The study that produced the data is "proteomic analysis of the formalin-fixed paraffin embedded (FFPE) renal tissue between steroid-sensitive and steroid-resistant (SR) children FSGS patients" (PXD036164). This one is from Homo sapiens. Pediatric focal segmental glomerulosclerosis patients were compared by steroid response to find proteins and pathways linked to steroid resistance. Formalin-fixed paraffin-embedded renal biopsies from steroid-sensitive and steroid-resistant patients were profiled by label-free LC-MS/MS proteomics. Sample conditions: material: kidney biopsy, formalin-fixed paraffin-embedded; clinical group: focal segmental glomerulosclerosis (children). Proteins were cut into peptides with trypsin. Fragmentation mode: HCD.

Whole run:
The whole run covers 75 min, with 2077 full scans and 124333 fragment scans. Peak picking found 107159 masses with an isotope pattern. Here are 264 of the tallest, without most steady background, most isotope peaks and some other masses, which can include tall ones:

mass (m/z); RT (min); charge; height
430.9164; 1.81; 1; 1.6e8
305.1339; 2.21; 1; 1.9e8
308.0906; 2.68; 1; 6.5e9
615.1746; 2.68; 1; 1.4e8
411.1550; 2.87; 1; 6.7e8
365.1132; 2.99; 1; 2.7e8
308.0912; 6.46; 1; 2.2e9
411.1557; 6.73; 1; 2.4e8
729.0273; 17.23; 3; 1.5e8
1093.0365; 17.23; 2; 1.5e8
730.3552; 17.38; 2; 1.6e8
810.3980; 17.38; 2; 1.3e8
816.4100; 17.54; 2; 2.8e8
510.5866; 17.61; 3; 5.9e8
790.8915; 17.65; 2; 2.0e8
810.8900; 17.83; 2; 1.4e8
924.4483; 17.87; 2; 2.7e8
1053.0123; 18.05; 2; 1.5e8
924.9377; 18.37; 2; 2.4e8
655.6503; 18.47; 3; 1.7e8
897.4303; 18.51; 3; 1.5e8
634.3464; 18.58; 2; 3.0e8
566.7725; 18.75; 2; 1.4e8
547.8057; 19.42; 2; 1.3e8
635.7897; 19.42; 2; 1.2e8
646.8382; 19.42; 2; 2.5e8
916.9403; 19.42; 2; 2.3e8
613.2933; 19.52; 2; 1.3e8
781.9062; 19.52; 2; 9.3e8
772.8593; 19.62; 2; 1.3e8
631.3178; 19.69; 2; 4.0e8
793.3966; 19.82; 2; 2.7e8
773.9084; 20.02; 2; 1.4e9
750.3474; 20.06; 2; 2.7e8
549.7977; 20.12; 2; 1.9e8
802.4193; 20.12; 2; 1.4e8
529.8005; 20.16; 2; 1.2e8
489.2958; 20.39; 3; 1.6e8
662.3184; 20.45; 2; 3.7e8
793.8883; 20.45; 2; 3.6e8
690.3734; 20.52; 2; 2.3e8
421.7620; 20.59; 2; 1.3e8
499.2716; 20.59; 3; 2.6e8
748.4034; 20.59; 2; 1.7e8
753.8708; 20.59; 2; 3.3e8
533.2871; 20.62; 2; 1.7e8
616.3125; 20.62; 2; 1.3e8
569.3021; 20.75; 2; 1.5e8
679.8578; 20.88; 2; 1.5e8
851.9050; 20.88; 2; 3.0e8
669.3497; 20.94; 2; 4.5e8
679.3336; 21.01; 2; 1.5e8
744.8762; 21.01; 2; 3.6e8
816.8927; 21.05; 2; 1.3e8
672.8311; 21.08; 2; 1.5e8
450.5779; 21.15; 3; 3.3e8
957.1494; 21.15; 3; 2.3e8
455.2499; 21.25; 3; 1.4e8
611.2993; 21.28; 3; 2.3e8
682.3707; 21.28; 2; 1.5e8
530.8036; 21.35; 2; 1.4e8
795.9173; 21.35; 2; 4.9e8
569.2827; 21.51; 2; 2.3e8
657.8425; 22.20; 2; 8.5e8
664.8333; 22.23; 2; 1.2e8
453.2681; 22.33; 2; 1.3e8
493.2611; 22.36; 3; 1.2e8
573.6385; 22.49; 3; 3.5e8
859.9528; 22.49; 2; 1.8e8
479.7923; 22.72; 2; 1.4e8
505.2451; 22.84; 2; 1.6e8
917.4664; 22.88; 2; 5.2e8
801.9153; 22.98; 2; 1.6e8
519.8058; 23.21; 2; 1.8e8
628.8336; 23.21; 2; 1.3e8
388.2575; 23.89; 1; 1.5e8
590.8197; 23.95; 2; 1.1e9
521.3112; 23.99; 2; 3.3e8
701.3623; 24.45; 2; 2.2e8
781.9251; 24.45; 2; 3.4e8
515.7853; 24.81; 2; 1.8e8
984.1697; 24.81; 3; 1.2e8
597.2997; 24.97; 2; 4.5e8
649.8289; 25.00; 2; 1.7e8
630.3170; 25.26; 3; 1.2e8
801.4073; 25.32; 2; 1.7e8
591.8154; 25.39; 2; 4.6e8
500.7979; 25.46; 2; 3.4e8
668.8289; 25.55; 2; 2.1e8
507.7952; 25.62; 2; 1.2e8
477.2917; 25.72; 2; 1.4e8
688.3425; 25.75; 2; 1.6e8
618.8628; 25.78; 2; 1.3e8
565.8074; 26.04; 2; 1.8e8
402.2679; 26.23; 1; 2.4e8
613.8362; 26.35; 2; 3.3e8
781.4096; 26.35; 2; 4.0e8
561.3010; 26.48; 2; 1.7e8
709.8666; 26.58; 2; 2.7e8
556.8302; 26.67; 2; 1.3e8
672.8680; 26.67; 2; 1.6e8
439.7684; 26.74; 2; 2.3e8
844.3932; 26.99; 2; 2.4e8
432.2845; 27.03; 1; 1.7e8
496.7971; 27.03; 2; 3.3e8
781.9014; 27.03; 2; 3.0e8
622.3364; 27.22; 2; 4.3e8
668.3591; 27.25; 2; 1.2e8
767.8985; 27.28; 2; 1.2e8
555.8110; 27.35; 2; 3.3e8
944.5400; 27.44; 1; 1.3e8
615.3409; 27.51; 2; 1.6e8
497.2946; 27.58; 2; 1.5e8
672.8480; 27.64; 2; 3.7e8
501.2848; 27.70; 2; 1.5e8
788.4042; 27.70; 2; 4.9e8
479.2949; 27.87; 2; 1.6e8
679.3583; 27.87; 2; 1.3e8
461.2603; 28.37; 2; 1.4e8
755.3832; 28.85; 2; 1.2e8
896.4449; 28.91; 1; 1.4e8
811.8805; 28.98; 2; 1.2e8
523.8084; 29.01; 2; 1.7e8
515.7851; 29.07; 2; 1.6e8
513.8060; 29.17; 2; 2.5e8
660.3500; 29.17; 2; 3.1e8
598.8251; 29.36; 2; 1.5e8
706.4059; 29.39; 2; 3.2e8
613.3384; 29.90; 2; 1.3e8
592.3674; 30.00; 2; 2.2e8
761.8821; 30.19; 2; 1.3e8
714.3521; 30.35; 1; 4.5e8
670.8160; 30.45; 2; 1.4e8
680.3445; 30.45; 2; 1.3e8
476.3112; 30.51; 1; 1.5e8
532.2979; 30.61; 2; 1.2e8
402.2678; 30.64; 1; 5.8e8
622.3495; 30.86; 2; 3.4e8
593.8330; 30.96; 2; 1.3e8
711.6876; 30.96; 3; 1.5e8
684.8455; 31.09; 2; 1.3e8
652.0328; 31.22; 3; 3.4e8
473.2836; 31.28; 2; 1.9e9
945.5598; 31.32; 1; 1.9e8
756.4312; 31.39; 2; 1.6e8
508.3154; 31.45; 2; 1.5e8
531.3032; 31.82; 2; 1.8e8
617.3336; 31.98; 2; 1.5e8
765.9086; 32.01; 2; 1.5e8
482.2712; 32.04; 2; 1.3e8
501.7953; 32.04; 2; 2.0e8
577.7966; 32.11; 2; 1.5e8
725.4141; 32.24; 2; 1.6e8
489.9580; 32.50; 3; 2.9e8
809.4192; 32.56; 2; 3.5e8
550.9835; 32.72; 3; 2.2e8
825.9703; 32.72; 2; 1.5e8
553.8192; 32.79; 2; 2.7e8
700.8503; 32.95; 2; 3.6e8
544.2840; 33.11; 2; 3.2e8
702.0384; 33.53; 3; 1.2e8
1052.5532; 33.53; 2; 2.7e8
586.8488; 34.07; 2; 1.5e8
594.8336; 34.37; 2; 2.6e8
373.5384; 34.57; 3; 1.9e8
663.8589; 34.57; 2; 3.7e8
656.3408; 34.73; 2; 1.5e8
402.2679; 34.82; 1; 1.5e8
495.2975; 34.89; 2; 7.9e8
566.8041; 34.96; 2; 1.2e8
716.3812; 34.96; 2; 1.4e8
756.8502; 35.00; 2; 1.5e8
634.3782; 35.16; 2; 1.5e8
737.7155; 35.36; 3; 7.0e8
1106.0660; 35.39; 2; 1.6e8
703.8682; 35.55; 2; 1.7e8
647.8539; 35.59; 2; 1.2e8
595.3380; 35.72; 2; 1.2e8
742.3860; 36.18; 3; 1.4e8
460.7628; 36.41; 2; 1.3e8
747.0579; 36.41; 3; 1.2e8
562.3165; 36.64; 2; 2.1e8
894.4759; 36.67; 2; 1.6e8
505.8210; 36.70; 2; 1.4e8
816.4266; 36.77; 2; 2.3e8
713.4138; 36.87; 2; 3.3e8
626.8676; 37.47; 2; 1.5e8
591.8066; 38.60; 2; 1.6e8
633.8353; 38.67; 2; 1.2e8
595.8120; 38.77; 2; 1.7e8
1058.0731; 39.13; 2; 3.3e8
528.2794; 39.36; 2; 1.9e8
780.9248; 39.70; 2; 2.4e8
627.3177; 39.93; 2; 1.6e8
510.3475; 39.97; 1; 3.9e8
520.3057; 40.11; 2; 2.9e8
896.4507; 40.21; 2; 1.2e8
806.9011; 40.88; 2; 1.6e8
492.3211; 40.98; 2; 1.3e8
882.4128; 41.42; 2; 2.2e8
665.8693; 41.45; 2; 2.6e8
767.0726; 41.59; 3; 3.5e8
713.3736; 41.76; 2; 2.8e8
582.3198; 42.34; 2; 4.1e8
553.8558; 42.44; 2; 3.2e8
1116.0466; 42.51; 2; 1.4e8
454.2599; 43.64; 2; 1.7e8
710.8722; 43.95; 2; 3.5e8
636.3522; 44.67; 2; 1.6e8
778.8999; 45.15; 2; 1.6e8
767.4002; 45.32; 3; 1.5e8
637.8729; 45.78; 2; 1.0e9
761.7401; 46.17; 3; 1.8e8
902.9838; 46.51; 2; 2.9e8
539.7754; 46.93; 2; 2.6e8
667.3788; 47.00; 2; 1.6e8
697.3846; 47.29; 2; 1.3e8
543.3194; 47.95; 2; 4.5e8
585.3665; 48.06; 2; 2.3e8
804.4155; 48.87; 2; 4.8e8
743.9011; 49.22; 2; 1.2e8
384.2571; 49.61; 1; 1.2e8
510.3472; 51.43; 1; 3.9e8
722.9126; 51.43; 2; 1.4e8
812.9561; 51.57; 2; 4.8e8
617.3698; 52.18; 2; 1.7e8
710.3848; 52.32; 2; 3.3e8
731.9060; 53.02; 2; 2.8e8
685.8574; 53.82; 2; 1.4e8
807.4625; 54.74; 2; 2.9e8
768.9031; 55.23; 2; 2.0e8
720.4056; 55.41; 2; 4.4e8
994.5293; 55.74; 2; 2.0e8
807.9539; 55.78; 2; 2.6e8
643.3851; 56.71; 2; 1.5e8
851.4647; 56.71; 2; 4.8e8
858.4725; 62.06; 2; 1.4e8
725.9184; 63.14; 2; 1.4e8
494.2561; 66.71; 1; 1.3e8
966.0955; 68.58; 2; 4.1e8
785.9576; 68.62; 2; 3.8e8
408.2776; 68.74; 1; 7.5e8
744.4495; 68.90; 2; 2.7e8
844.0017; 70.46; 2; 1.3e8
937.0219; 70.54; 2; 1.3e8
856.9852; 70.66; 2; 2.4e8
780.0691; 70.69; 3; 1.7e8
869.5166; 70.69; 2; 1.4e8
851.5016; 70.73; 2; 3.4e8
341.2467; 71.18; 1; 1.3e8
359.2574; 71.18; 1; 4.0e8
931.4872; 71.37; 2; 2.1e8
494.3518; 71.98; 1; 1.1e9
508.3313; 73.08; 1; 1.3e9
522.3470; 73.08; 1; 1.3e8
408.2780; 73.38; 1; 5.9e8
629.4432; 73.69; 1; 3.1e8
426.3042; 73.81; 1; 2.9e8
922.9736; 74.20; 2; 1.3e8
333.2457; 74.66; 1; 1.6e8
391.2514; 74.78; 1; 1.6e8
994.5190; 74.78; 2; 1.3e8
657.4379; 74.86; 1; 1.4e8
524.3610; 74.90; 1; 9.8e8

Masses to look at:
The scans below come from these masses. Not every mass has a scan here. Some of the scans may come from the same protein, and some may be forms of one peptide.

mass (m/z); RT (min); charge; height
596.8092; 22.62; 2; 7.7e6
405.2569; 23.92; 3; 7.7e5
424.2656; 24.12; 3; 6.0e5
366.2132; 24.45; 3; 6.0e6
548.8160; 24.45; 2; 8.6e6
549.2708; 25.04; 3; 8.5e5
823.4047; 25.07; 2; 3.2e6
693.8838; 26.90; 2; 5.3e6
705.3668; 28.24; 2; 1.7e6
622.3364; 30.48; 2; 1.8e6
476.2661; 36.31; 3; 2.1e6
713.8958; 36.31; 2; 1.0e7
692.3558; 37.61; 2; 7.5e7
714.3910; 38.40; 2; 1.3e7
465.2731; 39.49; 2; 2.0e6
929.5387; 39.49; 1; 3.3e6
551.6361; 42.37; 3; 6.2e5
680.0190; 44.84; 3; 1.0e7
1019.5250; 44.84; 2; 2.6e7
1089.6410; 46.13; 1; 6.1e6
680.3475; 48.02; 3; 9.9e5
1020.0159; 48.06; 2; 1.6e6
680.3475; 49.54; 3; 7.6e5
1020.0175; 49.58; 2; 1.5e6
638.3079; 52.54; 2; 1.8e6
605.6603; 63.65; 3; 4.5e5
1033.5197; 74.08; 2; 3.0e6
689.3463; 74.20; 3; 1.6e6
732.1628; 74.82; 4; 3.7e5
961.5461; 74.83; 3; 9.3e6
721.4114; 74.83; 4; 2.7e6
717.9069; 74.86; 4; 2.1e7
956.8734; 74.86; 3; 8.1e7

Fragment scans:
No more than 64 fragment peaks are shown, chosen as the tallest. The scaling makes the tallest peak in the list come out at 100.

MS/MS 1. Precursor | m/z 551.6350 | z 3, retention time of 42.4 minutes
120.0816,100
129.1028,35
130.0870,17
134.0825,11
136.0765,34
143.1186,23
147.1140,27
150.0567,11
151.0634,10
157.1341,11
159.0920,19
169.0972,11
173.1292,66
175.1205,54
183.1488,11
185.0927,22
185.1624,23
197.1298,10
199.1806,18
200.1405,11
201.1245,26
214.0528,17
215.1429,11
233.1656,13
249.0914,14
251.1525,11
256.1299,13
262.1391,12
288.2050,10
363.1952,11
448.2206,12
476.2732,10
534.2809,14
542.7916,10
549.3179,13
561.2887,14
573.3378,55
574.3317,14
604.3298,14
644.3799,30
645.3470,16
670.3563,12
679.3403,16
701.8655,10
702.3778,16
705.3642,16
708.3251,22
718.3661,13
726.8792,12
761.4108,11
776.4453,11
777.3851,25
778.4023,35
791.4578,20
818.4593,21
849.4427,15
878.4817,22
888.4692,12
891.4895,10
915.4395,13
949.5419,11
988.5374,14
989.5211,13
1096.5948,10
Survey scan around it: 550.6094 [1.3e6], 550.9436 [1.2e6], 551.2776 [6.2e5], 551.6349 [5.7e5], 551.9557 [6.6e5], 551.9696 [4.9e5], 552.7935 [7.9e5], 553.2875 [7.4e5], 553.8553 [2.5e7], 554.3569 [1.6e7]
Best match: unidentified

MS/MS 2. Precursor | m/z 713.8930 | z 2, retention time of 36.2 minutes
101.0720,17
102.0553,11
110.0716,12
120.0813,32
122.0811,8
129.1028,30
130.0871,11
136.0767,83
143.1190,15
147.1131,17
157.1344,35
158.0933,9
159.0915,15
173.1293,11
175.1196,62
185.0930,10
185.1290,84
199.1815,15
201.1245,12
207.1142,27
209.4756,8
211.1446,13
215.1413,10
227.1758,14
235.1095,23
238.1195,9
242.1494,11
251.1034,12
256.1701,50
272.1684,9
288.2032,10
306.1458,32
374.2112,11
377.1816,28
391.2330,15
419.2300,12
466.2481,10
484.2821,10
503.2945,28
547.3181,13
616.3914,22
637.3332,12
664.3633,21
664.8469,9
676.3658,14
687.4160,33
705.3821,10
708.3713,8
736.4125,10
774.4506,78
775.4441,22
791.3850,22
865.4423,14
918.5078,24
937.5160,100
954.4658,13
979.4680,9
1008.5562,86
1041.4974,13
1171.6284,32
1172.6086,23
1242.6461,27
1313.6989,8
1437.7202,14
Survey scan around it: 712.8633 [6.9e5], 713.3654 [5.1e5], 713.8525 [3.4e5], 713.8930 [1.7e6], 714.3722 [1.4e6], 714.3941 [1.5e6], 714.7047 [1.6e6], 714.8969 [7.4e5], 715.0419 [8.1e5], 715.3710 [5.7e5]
Best match: IAAYAYSALSQIR (99%)
Annotated peaks:
mz,ion
101.0720,imm. Q
136.0767,imm. Y
157.1344,a2
158.0933,y1-NH3
173.1293,int(LS-CO)
175.1196,y1
185.1290,b2
201.1245,int(LS)
207.1142,int(AY-CO)
235.1095,int(AY)
242.1494,int(QI)
251.1034,int(YS)
256.1701,b3
288.2032,y2
306.1458,int(AAY)
377.1816,int(AAYA)
391.2330,a4
419.2300,b4
503.2945,y4
687.4160,y6
705.3821,precursor-NH3++
774.4506,y7
937.5160,y8
1008.5562,y9
1171.6284,y10
1242.6461,y11
1313.6989,y12

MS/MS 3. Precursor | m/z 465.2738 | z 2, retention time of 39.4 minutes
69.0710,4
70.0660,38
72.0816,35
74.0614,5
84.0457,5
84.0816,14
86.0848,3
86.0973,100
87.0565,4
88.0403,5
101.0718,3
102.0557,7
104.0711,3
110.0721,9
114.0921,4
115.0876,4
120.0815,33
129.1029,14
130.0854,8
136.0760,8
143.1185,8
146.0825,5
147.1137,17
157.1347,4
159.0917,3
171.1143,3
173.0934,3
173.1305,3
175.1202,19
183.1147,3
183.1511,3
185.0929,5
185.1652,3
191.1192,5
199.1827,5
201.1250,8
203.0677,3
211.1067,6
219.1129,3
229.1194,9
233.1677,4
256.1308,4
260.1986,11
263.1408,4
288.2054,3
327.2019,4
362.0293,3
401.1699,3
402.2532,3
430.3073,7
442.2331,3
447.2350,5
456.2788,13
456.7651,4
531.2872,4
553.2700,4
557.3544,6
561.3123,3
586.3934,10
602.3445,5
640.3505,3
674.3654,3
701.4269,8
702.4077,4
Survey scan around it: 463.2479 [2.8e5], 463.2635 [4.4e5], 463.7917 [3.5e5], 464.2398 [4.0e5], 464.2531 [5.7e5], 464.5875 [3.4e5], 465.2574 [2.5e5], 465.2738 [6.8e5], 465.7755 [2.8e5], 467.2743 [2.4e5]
Best match: (fo)-LSDGVAVLK (85%)
Annotated peaks:
mz,ion
72.0816,imm. V
84.0816,imm. K-NH3
86.0973,imm. L/I
88.0403,imm. D
114.0921,a1
129.1029,y1-H2O
130.0854,y1-NH3
143.1185,int(VA-CO)
147.1137,y1
171.1143,int(VA)
201.1250,a2
203.0677,int(SD)
211.1067,b2-H2O
229.1194,b2
260.1986,y2
327.2019,int(GVAV)
401.1699,b4
430.3073,y4
553.2700,b6-H2O
586.3934,y6
701.4269,y7

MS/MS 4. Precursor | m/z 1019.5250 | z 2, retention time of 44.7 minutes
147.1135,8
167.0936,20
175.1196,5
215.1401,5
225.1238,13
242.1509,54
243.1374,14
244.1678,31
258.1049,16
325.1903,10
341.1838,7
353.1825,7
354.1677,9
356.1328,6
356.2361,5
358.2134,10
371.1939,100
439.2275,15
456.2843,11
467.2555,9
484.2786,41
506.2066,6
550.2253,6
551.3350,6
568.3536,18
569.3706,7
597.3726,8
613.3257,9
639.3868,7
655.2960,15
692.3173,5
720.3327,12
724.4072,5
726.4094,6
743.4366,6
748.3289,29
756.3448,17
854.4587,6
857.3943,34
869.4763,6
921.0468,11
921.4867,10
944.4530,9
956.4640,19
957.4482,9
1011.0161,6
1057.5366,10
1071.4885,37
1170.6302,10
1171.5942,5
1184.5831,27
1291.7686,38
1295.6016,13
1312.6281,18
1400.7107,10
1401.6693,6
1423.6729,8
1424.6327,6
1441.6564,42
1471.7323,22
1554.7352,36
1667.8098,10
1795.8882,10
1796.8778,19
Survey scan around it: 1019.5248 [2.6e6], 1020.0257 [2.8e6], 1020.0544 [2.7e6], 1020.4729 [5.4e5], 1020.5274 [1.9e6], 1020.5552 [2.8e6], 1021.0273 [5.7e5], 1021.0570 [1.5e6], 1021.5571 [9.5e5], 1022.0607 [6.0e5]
Best match: IQEIIEQLDVTTSEYEK (99%)
Annotated peaks:
mz,ion
147.1135,y1
215.1401,int(EI-CO)
225.1238,b2-NH3
242.1509,b2
243.1374,int(EI)
353.1825,b3-H2O
354.1677,b3-NH3
371.1939,b3
439.2275,y3
456.2843,a4
467.2555,b4-NH3
484.2786,b4
655.2960,y5
726.4094,b6
756.3448,y6
854.4587,b7
857.3943,y7
956.4640,y8
1011.0161,precursor-NH3++
1071.4885,y9
1184.5831,y10
1295.6016,y11-NH3
1312.6281,y11
1423.6729,y12-H2O
1424.6327,y12-NH3
1441.6564,y12
1554.7352,y13
1796.8778,y15

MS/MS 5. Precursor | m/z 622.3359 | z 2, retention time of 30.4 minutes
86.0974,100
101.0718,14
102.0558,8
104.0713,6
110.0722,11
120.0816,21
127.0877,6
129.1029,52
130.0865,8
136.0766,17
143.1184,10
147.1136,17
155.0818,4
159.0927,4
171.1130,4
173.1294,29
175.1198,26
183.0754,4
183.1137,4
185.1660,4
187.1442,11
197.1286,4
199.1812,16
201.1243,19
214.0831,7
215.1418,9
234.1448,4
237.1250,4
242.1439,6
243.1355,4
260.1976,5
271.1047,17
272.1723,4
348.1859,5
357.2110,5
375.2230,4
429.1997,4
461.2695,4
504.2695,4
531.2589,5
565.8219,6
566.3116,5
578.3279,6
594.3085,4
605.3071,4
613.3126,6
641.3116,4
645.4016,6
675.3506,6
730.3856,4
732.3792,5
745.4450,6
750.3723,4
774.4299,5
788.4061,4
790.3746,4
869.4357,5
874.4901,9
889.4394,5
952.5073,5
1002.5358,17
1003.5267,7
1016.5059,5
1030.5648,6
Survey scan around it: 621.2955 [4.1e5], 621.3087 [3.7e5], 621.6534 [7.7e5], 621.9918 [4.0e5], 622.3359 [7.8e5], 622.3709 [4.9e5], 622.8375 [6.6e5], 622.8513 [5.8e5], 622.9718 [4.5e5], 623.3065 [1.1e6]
Best match: (fo)-NAGVEGSLIVEK (85%)
Annotated peaks:
mz,ion
86.0974,imm. L/I
102.0558,imm. E
129.1029,y1-H2O
130.0865,y1-NH3
147.1136,y1
214.0831,b2
271.1047,b3
357.2110,y3-H2O
375.2230,y3
745.4450,y7
869.4357,b9
874.4901,y8
1030.5648,y10

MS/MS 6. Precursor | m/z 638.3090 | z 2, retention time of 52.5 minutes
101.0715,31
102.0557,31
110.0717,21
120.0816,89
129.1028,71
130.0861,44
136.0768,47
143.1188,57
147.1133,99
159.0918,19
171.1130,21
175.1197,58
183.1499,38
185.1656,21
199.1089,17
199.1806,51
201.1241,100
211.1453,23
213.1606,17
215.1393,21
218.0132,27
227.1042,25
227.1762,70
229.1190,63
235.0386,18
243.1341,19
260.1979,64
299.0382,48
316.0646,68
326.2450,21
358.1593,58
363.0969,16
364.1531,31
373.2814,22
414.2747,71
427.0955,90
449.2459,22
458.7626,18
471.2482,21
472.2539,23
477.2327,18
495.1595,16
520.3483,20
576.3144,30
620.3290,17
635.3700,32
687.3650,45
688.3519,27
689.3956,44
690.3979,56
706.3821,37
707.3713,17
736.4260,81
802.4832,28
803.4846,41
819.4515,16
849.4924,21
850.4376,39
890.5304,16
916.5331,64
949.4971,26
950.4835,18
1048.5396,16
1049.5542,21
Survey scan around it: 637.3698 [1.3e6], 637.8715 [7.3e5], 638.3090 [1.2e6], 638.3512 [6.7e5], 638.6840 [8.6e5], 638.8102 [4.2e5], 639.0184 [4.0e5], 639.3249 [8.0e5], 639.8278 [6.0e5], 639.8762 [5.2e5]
Best match: C(triox)M(ox)QLTDFILK (90%)
Annotated peaks:
mz,ion
101.0715,imm. Q
120.0816,imm. F
129.1028,y1-H2O
130.0861,y1-NH3
147.1133,y1
235.0386,b2-CH4SO
260.1979,y2
299.0382,b2
363.0969,b3-CH4SO
364.1531,int(TDF)
373.2814,y3
427.0955,b3
477.2327,int(LTDF)
520.3483,y4
635.3700,y5
736.4260,y6

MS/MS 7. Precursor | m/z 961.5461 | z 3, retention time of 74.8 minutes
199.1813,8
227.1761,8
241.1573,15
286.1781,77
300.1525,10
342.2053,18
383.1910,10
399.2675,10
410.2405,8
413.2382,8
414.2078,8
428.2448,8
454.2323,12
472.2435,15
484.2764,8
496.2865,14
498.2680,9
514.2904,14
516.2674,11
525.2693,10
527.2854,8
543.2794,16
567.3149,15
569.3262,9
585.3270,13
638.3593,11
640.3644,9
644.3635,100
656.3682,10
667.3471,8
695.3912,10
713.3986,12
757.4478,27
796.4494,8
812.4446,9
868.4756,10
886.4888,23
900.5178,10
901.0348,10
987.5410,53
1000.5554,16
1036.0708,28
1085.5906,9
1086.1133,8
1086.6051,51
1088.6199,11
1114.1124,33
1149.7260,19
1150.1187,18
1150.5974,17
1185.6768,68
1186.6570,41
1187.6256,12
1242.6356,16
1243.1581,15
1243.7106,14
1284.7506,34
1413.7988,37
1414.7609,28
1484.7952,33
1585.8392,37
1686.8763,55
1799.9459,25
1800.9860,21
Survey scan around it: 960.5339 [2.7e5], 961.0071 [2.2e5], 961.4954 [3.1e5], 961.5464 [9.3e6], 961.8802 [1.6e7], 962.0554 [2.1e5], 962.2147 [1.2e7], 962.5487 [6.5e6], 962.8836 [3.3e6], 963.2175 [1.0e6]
Best match: TALLDAAGVASLLTTAEVVVTEIPK(me)EEK (50%) or TALLDAAGVASLLTTAEVVVTEIPKE(me)EK (15%) or TALLDAAGVASLLTTAEVVVTEIPKEE(me)K (15%) or TALLDAAGVASLLTTAEVVVTEIPKEEK(me) (5%)
Positional isomers that this scan does not fully resolve.
Annotated peaks, taking the likeliest candidate:
mz,ion
199.1813,int(LL-CO)
227.1761,int(LL)
286.1781,b3
342.2053,int(LLD)
399.2675,b4
413.2382,int(ALLD)
514.2904,b5
567.3149,b6-H2O
585.3270,b6
638.3593,b7-H2O
644.3635,y5
656.3682,b7
757.4478,y6
812.4446,b9
868.4756,y7-H2O
886.4888,y7
900.5178,y16++
987.5410,y8
1000.5554,y18++
1036.0708,y19++
1086.6051,y9
1114.1124,y21++
1185.6768,y10
1284.7506,y11
1413.7988,y12
1484.7952,y13
1585.8392,y14

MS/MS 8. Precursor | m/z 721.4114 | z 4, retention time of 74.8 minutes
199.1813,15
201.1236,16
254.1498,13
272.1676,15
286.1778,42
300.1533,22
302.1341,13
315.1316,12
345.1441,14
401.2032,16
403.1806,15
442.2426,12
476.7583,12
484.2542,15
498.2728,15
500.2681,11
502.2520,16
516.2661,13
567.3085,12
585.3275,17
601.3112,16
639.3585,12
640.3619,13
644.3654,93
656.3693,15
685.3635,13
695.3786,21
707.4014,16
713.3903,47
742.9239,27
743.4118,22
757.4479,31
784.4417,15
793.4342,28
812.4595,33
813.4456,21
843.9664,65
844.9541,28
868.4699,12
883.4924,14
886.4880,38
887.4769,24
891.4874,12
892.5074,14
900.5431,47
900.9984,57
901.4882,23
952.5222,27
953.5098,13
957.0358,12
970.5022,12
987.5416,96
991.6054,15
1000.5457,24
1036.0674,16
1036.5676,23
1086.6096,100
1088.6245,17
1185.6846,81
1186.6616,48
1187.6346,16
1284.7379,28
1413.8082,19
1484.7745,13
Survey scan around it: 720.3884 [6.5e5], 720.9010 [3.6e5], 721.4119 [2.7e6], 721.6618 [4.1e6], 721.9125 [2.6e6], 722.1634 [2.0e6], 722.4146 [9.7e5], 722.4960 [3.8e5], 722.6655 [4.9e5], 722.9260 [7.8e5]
Best match: TALLDAAGVASLLTTAEVVVTEIPKEE(me)K (35%) or TALLDAAGVASLLTTAEVVVTEIPK(me)EEK (20%) or TALLDAAGVASLLTTAEVVVTEIPKE(me)EK (20%) or TALLDAAGVASLLTTAEVVVTEIPKEEK(me) (10%)
Positional isomers that this scan does not fully resolve.
Annotated peaks, taking the likeliest candidate:
mz,ion
201.1236,int(SL)
286.1778,b3
302.1341,int(TAE)
315.1316,int(DAAG)
401.2032,y3-H2O
567.3085,b6-H2O
585.3275,b6
644.3654,y5
656.3693,b7
695.3786,b8-H2O
707.4014,y12++
713.3903,b8
742.9239,y13++
757.4479,y6
784.4417,y14-H2O++
793.4342,y14++
812.4595,b9
843.9664,y15++
868.4699,y7-H2O
883.4924,b10
886.4880,y7
891.4874,y16-H2O++
952.5222,b11-H2O
957.0358,y17++
970.5022,b11
987.5416,y8
1000.5457,y18++
1036.0674,y19++
1036.5676,y19++ isotope
1086.6096,y9
1185.6846,y10
1284.7379,y11
1413.8082,y12

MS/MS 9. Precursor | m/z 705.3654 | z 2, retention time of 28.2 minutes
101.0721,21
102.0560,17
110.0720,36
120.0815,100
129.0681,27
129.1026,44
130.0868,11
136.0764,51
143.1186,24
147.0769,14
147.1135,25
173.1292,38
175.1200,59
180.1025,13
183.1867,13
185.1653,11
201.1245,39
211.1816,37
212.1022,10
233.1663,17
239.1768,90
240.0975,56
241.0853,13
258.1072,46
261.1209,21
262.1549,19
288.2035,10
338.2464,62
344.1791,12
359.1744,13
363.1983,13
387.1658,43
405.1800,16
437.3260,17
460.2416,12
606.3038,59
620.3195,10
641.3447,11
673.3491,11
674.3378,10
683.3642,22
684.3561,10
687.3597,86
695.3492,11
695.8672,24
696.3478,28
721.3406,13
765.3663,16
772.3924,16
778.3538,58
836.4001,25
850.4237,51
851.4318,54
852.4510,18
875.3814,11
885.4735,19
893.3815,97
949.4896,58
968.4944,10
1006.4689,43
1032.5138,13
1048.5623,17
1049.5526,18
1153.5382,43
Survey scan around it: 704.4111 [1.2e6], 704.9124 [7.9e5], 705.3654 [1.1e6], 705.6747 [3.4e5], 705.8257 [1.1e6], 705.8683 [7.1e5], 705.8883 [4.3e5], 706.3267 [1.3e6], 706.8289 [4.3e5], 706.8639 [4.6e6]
Best match: TVLM(ox)LADQM(ox)ISR (90%)
Annotated peaks:
mz,ion
101.0721,imm. Q
173.1292,a2
175.1200,y1
201.1245,b2
262.1549,y2
696.3478,precursor-H2O++
765.3663,y6
836.4001,y7
949.4896,y8
Likely also present: EQFLDGDGWTSR [z=2] - b3 405.1800, y5 606.3038, y7 778.3538, y8 893.3815, y9 1006.4689, y10 1153.5382

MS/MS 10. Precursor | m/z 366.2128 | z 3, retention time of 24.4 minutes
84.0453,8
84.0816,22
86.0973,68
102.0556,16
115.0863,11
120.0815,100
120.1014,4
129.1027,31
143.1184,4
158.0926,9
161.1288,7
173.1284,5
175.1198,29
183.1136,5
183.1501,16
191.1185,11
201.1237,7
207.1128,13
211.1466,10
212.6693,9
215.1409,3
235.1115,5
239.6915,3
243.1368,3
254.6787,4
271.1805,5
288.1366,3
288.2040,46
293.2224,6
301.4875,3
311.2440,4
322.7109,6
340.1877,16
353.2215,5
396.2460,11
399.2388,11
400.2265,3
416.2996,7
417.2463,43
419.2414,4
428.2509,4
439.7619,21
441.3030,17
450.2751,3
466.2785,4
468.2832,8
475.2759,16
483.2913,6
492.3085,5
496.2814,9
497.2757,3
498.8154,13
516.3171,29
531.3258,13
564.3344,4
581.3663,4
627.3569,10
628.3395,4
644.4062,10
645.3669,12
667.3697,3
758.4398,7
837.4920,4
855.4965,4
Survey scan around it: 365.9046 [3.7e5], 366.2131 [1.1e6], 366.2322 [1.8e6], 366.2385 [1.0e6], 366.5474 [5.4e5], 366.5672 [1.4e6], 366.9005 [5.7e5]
Best match: FASFIDK(me)VR (85%)
Annotated peaks:
mz,ion
86.0973,imm. L/I
120.0815,imm. F
158.0926,y1-NH3
175.1198,y1
191.1185,a2
288.1366,b3-H2O
322.7109,y5++
396.2460,y6++
416.2996,y3
439.7619,y7++
466.2785,y8-H2O++
475.2759,y8++
531.3258,y4
644.4062,y5

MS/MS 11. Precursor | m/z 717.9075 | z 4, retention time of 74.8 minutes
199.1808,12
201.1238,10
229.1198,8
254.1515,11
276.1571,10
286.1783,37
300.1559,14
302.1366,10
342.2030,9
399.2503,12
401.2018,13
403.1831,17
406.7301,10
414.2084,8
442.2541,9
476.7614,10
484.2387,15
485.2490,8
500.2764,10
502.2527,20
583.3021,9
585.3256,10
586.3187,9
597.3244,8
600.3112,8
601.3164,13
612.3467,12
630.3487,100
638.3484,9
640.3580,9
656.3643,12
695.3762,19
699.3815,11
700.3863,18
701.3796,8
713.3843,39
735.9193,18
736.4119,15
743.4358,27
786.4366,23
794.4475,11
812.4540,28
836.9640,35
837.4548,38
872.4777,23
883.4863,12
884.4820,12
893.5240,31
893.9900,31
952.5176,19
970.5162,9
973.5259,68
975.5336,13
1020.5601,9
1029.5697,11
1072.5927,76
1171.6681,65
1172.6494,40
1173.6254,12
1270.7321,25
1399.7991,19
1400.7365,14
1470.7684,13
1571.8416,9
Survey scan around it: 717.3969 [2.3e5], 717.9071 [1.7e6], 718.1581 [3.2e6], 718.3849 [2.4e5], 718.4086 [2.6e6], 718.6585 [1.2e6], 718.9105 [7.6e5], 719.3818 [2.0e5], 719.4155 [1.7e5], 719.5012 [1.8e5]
Best match: TALLDAAGVASLLTTAEVVVTEIPKEEK (99%)
Annotated peaks:
mz,ion
201.1238,int(SL)
229.1198,int(LD)
276.1571,y2
286.1783,b3
300.1559,int(LDA)
302.1366,int(TAE)
342.2030,int(LLD)
401.2018,int(TAEV)
403.1831,int(TTAE)
585.3256,b6
612.3467,y5-H2O
630.3487,y5
638.3484,b7-H2O
656.3643,b7
695.3762,b8-H2O
700.3863,y12++
713.3843,b8
735.9193,y13++
743.4358,y6
786.4366,y14++
794.4475,b9-H2O
812.4540,b9
836.9640,y15++
872.4777,y7
883.4863,b10
884.4820,y16-H2O++
952.5176,b11-H2O
970.5162,b11
973.5259,y8
1020.5601,y19-NH3++
1072.5927,y9
1171.6681,y10
1270.7321,y11
1399.7991,y12
1571.8416,y14

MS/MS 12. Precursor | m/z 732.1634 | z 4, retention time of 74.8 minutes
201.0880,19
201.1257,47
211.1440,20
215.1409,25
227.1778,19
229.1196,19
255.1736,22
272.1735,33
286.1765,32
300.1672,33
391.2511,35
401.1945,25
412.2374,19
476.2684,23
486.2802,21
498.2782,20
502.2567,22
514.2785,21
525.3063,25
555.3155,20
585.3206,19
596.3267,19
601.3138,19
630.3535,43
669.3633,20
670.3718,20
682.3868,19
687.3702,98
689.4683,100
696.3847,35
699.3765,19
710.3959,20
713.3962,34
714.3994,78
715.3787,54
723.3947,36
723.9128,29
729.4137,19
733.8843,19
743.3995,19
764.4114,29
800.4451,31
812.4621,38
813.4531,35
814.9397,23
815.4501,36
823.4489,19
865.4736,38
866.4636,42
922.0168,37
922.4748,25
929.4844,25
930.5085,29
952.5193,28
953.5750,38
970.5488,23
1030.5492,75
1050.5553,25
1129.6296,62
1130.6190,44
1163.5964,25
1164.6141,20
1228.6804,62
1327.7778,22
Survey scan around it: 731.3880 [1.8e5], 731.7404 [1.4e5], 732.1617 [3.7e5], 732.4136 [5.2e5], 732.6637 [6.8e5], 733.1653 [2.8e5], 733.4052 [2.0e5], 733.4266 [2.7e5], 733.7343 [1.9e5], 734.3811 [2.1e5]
Best match: TALLDAAGVASLLTTAEVVVTEIPKE(cam)EK (30%) or TALLDAAGVASLLTTAEVVVTEIPKEE(cam)K (30%) or TALLDAAGVASLLTTAEVVVTEIPK(cam)EEK (15%)
Positional isomers that this scan does not fully resolve.
Annotated peaks, taking the likeliest candidate:
mz,ion
286.1765,b3
514.2785,b5
525.3063,int(IPKE(cam))
585.3206,b6
669.3633,y5-H2O
687.3702,y5
713.3962,b8
764.4114,y13++
800.4451,y6
812.4621,b9
814.9397,y14++
865.4736,y15++
922.0168,y16++
929.4844,y7
952.5193,b11-H2O
1030.5492,y8
1129.6296,y9
1228.6804,y10

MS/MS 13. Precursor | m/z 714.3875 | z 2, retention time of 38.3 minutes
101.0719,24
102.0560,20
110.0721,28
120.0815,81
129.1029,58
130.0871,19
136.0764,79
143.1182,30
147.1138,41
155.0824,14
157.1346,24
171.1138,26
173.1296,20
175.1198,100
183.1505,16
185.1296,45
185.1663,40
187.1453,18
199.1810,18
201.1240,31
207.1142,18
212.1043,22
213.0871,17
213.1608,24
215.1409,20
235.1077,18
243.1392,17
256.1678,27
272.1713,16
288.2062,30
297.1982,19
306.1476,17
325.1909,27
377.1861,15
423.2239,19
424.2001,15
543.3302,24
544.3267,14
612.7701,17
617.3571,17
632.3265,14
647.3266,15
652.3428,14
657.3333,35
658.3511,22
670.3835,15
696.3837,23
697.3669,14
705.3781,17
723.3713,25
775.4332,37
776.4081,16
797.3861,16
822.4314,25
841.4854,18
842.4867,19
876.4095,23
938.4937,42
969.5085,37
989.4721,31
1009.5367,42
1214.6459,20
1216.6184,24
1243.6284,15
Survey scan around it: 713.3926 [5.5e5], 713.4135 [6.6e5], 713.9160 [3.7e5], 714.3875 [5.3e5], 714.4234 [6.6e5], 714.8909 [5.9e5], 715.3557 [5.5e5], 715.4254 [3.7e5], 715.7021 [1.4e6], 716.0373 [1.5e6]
Compared with scan 2, the neutral mass is about 0.99 Da heavier. The peaks in common include that scan's b2, b3, y1 and y2. Moved by the same mass: that scan's y7 to 775.4332, y8 to 938.4937, y9 to 1009.5367, y11 to 1243.6284.
Best match: IAAYAYSALSQ(deam)IR (95%)
Annotated peaks:
mz,ion
136.0764,imm. Y
157.1346,a2
175.1198,y1
185.1296,b2
256.1678,b3
288.2062,y2
306.1476,int(AAY)
377.1861,int(AAYA)
617.3571,y5
670.3835,y6-H2O
705.3781,precursor-H2O++
775.4332,y7
938.4937,y8
1009.5367,y9
1243.6284,y11

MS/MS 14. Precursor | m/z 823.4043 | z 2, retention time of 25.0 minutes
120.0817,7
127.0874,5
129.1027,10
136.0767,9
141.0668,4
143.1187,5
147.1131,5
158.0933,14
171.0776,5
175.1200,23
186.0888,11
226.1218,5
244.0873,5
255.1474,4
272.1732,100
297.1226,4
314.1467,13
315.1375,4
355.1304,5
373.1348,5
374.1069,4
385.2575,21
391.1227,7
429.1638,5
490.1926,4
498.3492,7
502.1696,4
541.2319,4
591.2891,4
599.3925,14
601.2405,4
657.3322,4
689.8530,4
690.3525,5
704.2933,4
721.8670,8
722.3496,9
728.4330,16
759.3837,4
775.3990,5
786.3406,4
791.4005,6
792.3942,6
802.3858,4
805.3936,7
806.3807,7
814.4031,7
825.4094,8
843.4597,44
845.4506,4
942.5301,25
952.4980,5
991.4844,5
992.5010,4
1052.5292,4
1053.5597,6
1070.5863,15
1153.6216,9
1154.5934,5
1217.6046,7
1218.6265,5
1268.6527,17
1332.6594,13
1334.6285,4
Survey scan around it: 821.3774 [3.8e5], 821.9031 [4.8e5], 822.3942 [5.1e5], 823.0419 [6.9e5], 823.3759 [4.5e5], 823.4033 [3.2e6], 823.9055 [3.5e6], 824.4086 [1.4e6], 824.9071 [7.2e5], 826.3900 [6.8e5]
Best match: NAQDM(ox)QVDETLIPR (99%)
Annotated peaks:
mz,ion
158.0933,a2
175.1200,y1
186.0888,b2
255.1474,y2-NH3
272.1732,y2
297.1226,b3-NH3
314.1467,b3
385.2575,y3
498.3492,y4
599.3925,y5
722.3496,y12-NH3++
728.4330,y6
791.4005,precursor-CH4SO++
814.4031,precursor-H2O++
843.4597,y7
942.5301,y8
1053.5597,y9-NH3
1070.5863,y9
1153.6216,y10-CH4SO
1268.6527,y11-CH4SO
1332.6594,y11

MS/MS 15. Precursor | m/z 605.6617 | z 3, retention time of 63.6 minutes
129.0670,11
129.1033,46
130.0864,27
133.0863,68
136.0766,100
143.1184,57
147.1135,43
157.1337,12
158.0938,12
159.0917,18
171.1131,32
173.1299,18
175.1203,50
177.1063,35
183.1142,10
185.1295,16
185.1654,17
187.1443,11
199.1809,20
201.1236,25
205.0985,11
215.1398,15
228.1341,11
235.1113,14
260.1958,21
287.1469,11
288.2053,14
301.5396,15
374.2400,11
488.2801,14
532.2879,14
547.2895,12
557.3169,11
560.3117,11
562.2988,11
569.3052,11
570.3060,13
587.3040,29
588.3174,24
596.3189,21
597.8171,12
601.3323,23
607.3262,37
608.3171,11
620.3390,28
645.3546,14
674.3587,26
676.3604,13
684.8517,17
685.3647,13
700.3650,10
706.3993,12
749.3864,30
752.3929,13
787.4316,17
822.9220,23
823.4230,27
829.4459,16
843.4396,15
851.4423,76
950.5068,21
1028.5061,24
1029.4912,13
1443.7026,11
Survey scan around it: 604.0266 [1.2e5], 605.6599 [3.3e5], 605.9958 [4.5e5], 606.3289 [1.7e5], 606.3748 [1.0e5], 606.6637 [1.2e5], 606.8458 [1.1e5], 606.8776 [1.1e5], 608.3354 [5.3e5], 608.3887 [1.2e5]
Best match: LGFEEFK(me)YLWNNIK (75%) or LGFE(me)EFKYLWNNIK (5%) or LGFEE(me)FKYLWNNIK (5%)
Positional isomers that this scan does not fully resolve.
Annotated peaks, taking the likeliest candidate:
mz,ion
129.1033,y1-H2O
130.0864,y1-NH3
136.0766,imm. Y
143.1184,a2
147.1135,y1
159.0917,imm. W
171.1131,b2
205.0985,int(GF)
228.1341,int(NI)
260.1958,y2
374.2400,y3
488.2801,y4
562.2988,b9-H2O++
620.3390,y9++
674.3587,y5
676.3604,y10-NH3++
749.3864,y11++
822.9220,y12++
823.4230,y12++ isotope
851.4423,y13++
950.5068,y7
1028.5061,b8

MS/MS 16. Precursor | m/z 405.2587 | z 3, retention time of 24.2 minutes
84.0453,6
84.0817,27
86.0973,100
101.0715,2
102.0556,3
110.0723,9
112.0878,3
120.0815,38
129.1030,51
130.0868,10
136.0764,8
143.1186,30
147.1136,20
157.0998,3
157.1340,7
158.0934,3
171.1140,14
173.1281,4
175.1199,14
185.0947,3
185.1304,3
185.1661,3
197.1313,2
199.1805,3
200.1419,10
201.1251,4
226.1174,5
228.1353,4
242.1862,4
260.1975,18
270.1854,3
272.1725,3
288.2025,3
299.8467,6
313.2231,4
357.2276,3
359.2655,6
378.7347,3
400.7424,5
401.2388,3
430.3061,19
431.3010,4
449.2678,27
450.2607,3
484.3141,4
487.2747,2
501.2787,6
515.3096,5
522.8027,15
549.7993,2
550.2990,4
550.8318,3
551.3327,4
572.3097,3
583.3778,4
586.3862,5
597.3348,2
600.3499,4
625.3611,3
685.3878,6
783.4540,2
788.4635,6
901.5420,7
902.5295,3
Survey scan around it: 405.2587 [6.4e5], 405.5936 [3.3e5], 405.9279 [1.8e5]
Compared with scan 3, this peptide measures about 284.22 Da heavier. Recurring here: scan 3's y1, y2, y4 and y6. Moved by the same mass: scan 3's b4 to 685.3878 (b7 here).
Best match: LAKLSDGVAVLK (99%)
Annotated peaks:
mz,ion
84.0817,imm. K-NH3
86.0973,imm. L/I
129.1030,y1-H2O
130.0868,y1-NH3
147.1136,y1
157.1340,a2
185.1304,b2
228.1353,int(GVA)
242.1862,y2-H2O
260.1975,y2
313.2231,b3
359.2655,y3
430.3061,y4
515.3096,y10++
550.8318,y11++
551.3327,y11++ isotope
586.3862,y6
685.3878,b7
788.4635,y8
901.5420,y9

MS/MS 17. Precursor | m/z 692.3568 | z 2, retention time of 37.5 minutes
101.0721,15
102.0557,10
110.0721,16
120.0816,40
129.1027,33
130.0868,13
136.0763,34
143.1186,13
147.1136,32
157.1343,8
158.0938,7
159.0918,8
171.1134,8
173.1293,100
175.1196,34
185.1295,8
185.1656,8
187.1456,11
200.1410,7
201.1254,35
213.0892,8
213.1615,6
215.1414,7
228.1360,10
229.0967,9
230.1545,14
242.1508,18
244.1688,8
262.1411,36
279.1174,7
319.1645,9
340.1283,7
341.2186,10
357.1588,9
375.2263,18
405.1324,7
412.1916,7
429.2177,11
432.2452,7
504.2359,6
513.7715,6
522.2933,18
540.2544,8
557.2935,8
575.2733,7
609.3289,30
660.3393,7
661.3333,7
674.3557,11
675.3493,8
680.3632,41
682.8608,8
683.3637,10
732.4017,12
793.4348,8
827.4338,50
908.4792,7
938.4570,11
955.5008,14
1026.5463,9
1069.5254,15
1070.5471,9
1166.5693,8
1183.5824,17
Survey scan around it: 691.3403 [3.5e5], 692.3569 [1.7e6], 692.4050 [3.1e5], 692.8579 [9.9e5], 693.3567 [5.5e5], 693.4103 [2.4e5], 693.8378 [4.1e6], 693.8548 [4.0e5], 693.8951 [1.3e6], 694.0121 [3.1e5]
Best match: SLNNQFASFIDK (99%)
Annotated peaks:
mz,ion
101.0721,imm. Q
120.0816,imm. F
129.1027,y1-H2O
130.0868,y1-NH3
147.1136,y1
173.1293,a2
200.1410,int(LN-CO)
201.1254,b2
228.1360,int(LN)
229.0967,int(NN)
262.1411,y2
375.2263,y3
412.1916,b4-NH3
429.2177,b4
522.2933,y4
609.3289,y5
680.3632,y6
827.4338,y7
938.4570,y8-NH3
955.5008,y8
1069.5254,y9
1166.5693,y10-NH3
1183.5824,y10

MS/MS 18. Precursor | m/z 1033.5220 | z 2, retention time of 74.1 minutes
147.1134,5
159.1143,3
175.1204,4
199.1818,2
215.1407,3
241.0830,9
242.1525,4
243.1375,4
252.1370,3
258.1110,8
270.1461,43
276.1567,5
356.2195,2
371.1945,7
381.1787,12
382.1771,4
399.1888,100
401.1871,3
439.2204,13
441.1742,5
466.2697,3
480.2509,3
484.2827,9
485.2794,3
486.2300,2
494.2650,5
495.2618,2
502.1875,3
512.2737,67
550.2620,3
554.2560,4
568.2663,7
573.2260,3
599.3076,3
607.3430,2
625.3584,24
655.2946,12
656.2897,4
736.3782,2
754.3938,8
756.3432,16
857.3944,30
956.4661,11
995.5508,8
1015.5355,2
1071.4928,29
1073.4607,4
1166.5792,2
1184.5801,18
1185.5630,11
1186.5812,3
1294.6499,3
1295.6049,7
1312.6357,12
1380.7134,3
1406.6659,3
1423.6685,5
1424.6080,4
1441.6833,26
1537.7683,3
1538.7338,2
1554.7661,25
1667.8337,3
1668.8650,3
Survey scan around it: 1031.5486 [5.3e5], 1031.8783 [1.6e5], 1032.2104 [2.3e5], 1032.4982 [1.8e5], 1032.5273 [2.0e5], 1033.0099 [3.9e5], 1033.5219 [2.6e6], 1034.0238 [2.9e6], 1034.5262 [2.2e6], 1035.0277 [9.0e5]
Relative to scan 4, the neutral mass is about 27.99 Da heavier. Recurring here: that scan's y6, y7, y8, y9, y10, y11, y12 and y13. Moved by the same mass: scan 4's b2 to 270.1461, b3 to 399.1888, b4 to 512.2737, b6 to 754.3938.
Best match: (fo)-IQEIIEQLDVTTSEYEK (80%)
Annotated peaks:
mz,ion
147.1134,y1
215.1407,int(EI-CO)
242.1525,a2
243.1375,int(EI)
252.1370,b2-H2O
258.1110,int(QE)
270.1461,b2
276.1567,y2
356.2195,int(EII)
371.1945,a3
381.1787,b3-H2O
399.1888,b3
439.2204,y3
484.2827,a4
494.2650,b4-H2O
512.2737,b4
568.2663,y4
607.3430,b5-H2O
625.3584,b5
655.2946,y5
754.3938,b6
756.3432,y6
857.3944,y7
956.4661,y8
995.5508,b8
1071.4928,y9
1166.5792,y10-H2O
1184.5801,y10
1295.6049,y11-NH3
1312.6357,y11
1423.6685,y12-H2O
1441.6833,y12
1554.7661,y13
1667.8337,y14

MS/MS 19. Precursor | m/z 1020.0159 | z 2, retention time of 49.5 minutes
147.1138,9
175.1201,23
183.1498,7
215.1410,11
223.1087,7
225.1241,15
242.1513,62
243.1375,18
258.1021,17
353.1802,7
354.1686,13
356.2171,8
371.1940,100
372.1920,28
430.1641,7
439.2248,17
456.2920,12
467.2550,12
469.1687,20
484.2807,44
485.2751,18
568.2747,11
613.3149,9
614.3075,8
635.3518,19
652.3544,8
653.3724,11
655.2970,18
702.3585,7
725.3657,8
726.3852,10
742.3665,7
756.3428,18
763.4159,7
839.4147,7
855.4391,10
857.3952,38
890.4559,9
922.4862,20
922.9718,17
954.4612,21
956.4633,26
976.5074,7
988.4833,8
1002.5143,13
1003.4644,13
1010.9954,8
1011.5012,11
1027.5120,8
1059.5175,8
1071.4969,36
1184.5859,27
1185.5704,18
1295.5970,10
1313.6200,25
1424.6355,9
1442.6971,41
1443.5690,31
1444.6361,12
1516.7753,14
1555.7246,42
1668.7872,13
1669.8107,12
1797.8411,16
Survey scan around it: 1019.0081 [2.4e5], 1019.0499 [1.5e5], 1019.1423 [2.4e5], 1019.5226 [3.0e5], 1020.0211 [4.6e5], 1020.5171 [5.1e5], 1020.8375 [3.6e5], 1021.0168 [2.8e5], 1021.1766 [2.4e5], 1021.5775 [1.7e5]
Compared with scan 4, the neutral mass is about 0.98 Da heavier. Recurring here: scan 4's y1, y3, y5, y6, y7, y8, y9 and y10. Shifted by that mass: scan 4's b7 to 855.4391, y11 to 1313.6200, y13 to 1555.7246.
Best match: IQEIIEQ(deam)LDVTTSEYEK (99%)
Annotated peaks:
mz,ion
147.1138,y1
215.1410,int(EI-CO)
225.1241,b2-NH3
242.1513,b2
243.1375,int(EI)
353.1802,b3-H2O
354.1686,b3-NH3
371.1940,b3
439.2248,y3
467.2550,b4-NH3
484.2807,b4
568.2747,y4
655.2970,y5
756.3428,y6
855.4391,b7
857.3952,y7
954.4612,y16-H2O++
956.4633,y8
1010.9954,precursor-H2O++
1011.5012,precursor-NH3++
1071.4969,y9
1184.5859,y10
1295.5970,y11-H2O
1313.6200,y11
1424.6355,y12-H2O
1555.7246,y13

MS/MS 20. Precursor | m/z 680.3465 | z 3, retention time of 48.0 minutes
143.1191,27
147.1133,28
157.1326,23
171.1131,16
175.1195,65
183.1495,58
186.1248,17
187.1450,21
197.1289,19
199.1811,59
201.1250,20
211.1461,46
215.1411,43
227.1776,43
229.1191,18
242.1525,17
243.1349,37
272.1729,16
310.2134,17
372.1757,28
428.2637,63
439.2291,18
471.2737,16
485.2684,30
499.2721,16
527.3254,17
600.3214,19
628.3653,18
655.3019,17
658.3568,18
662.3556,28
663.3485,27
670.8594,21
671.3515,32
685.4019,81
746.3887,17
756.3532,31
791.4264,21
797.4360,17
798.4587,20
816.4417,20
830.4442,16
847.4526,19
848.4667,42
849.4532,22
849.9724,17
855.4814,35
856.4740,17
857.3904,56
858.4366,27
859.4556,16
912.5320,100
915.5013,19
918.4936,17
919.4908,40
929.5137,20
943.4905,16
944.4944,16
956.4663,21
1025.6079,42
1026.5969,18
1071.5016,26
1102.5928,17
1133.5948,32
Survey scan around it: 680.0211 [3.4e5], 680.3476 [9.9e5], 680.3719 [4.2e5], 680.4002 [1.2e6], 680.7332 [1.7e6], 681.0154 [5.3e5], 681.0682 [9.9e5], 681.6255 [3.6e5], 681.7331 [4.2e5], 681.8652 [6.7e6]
Same neutral mass as scan 19, at another charge. A modification may sit on another residue here, which would move the fragments between the two sites. Recurring here: that scan's y1, y3, y5, y6, y7, y8 and y9.
Best match: IQ(deam)EIIEQLDVTTSEYEK (98%)
Annotated peaks:
mz,ion
147.1133,y1
215.1411,a2
243.1349,b2
372.1757,b3
439.2291,y3
485.2684,b4
655.3019,y5
756.3532,y6
857.3904,y7
956.4663,y8
1071.5016,y9

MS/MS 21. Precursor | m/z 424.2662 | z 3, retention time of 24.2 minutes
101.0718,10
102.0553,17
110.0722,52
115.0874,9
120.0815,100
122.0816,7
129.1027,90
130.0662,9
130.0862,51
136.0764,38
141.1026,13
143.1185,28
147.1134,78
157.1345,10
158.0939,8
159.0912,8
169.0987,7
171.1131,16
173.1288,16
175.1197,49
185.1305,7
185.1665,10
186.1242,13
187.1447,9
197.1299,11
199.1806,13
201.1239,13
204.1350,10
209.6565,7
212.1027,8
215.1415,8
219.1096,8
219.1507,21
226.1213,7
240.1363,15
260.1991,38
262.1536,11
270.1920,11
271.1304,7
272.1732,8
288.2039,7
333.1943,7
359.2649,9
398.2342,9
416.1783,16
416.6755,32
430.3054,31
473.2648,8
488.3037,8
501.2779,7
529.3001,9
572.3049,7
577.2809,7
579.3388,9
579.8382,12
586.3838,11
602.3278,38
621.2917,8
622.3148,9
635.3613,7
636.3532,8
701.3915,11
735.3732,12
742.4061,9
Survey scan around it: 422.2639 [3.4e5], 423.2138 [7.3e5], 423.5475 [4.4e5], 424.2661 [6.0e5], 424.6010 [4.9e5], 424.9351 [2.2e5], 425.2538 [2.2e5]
Relative to scan 16, the neutral mass is about 57.02 Da heavier. Recurring here: scan 16's y1, y2, y3, y4 and y6. Shifted by that mass: scan 16's b7 to 742.4061.
Best match: (cam)-LAKLSDGVAVLK (65%) or LAKLSD(cam)GVAVLK (5%)
Positional isomers that this scan does not fully resolve.
Annotated peaks, taking the likeliest candidate:
mz,ion
129.1027,y1-H2O
130.0862,y1-NH3
143.1185,a1
147.1134,y1
171.1131,b1
260.1991,y2
359.2649,y3
430.3054,y4
586.3838,y6
742.4061,b7

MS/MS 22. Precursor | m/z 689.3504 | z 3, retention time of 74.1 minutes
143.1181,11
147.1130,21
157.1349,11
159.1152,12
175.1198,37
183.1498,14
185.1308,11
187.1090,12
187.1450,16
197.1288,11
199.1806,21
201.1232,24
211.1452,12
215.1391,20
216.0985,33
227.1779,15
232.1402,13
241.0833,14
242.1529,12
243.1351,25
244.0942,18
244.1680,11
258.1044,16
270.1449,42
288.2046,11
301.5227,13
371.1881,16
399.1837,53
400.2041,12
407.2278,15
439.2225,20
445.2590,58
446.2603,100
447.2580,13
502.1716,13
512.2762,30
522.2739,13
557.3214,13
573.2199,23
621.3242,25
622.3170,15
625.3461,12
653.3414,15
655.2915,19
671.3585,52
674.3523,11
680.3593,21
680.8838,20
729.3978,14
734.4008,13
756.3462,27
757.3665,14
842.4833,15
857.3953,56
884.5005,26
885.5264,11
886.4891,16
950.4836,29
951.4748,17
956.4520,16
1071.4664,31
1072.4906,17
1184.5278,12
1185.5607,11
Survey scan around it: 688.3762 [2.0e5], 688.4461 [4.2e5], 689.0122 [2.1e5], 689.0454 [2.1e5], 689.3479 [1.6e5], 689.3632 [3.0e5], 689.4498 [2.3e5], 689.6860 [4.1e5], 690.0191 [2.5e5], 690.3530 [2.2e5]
Relative to scan 4, this peptide measures about 27.99 Da heavier. Shared peaks include that scan's y1, y3, y5, y6, y7, y8 and y9. Shifted by that mass: that scan's b2 to 270.1449, b3 to 399.1837, b4 to 512.2762.
Best match: (fo)-IQEIIEQLDVTTSEYEK (90%)
Annotated peaks:
mz,ion
147.1130,y1
242.1529,a2
270.1449,b2
371.1881,a3
399.1837,b3
439.2225,y3
512.2762,b4
625.3461,b5
655.2915,y5
756.3462,y6
857.3953,y7
956.4520,y8
1071.4664,y9

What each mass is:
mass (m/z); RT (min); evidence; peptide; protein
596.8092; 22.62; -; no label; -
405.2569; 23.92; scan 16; LAKLSDGVAVLK; HSPD1
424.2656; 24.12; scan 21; (cam)-LAKLSDGVAVLK (uncertain); HSPD1, if the peptide is right
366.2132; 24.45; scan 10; FASFIDK(me)VR; KRT1 (or a close relative), a contaminant
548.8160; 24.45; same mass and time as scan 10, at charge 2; FASFIDK(me)VR; KRT1 (or a close relative), a contaminant
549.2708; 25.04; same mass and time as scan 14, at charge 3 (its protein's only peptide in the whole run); NAQDM(ox)QVDETLIPR; SLC17A3 (rests on one peptide)
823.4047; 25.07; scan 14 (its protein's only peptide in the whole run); NAQDM(ox)QVDETLIPR; SLC17A3 (rests on one peptide)
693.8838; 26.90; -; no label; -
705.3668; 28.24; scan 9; TVLM(ox)LADQM(ox)ISR; CSNK1A1 (or a close relative)
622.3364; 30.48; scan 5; (fo)-NAGVEGSLIVEK; HSPD1
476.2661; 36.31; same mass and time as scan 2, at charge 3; IAAYAYSALSQIR; LAMTOR1
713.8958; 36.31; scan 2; IAAYAYSALSQIR; LAMTOR1
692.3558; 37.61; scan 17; SLNNQFASFIDK; KRT1 (or a close relative), a contaminant
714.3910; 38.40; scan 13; IAAYAYSALSQ(deam)IR; LAMTOR1
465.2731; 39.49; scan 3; (fo)-LSDGVAVLK; HSPD1
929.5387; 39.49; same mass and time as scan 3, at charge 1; (fo)-LSDGVAVLK; HSPD1
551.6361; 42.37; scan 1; no label; -
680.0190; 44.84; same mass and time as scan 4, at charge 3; IQEIIEQLDVTTSEYEK; HSPD1
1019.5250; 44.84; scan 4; IQEIIEQLDVTTSEYEK; HSPD1
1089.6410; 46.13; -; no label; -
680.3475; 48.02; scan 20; IQ(deam)EIIEQLDVTTSEYEK; HSPD1
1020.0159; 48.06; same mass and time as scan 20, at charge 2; IQ(deam)EIIEQLDVTTSEYEK; HSPD1
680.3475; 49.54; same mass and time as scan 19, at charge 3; IQEIIEQ(deam)LDVTTSEYEK; HSPD1
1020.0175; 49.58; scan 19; IQEIIEQ(deam)LDVTTSEYEK; HSPD1
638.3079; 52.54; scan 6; C(triox)M(ox)QLTDFILK; RPL14
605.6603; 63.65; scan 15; LGFEEFK(me)YLWNNIK (site uncertain); CAPNS1 (or a close relative)
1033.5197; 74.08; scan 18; (fo)-IQEIIEQLDVTTSEYEK (uncertain); HSPD1, if the peptide is right
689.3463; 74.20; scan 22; (fo)-IQEIIEQLDVTTSEYEK; HSPD1
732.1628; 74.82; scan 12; TALLDAAGVASLLTTAEVVVTEIPKE(cam)EK (only a guess); HSPD1, if the peptide is right
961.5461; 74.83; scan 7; TALLDAAGVASLLTTAEVVVTEIPK(me)EEK (site uncertain); HSPD1
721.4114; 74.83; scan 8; TALLDAAGVASLLTTAEVVVTEIPKEE(me)K (site uncertain); HSPD1
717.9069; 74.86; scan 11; TALLDAAGVASLLTTAEVVVTEIPKEEK; HSPD1
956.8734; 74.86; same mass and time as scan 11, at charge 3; TALLDAAGVASLLTTAEVVVTEIPKEEK; HSPD1

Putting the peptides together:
- Scans 3, 4, 5, 7, 8, 11, 16, 19, 20 and 22: 5 peptides of 60 kDa heat shock protein, mitochondrial (HSPD1, P10809). These scans cover residues 371-387, 394-405, 482-493 and 527-554 of its 573 residues. Scans 12, 18 and 21 may belong here too.
- Scans 10 and 17: 2 peptides of Keratin, type II cytoskeletal 1 (KRT1, P04264), a common contaminant. These scans cover residues 186-199 of its 644 residues. 1 of the peptides could also come from a close relative.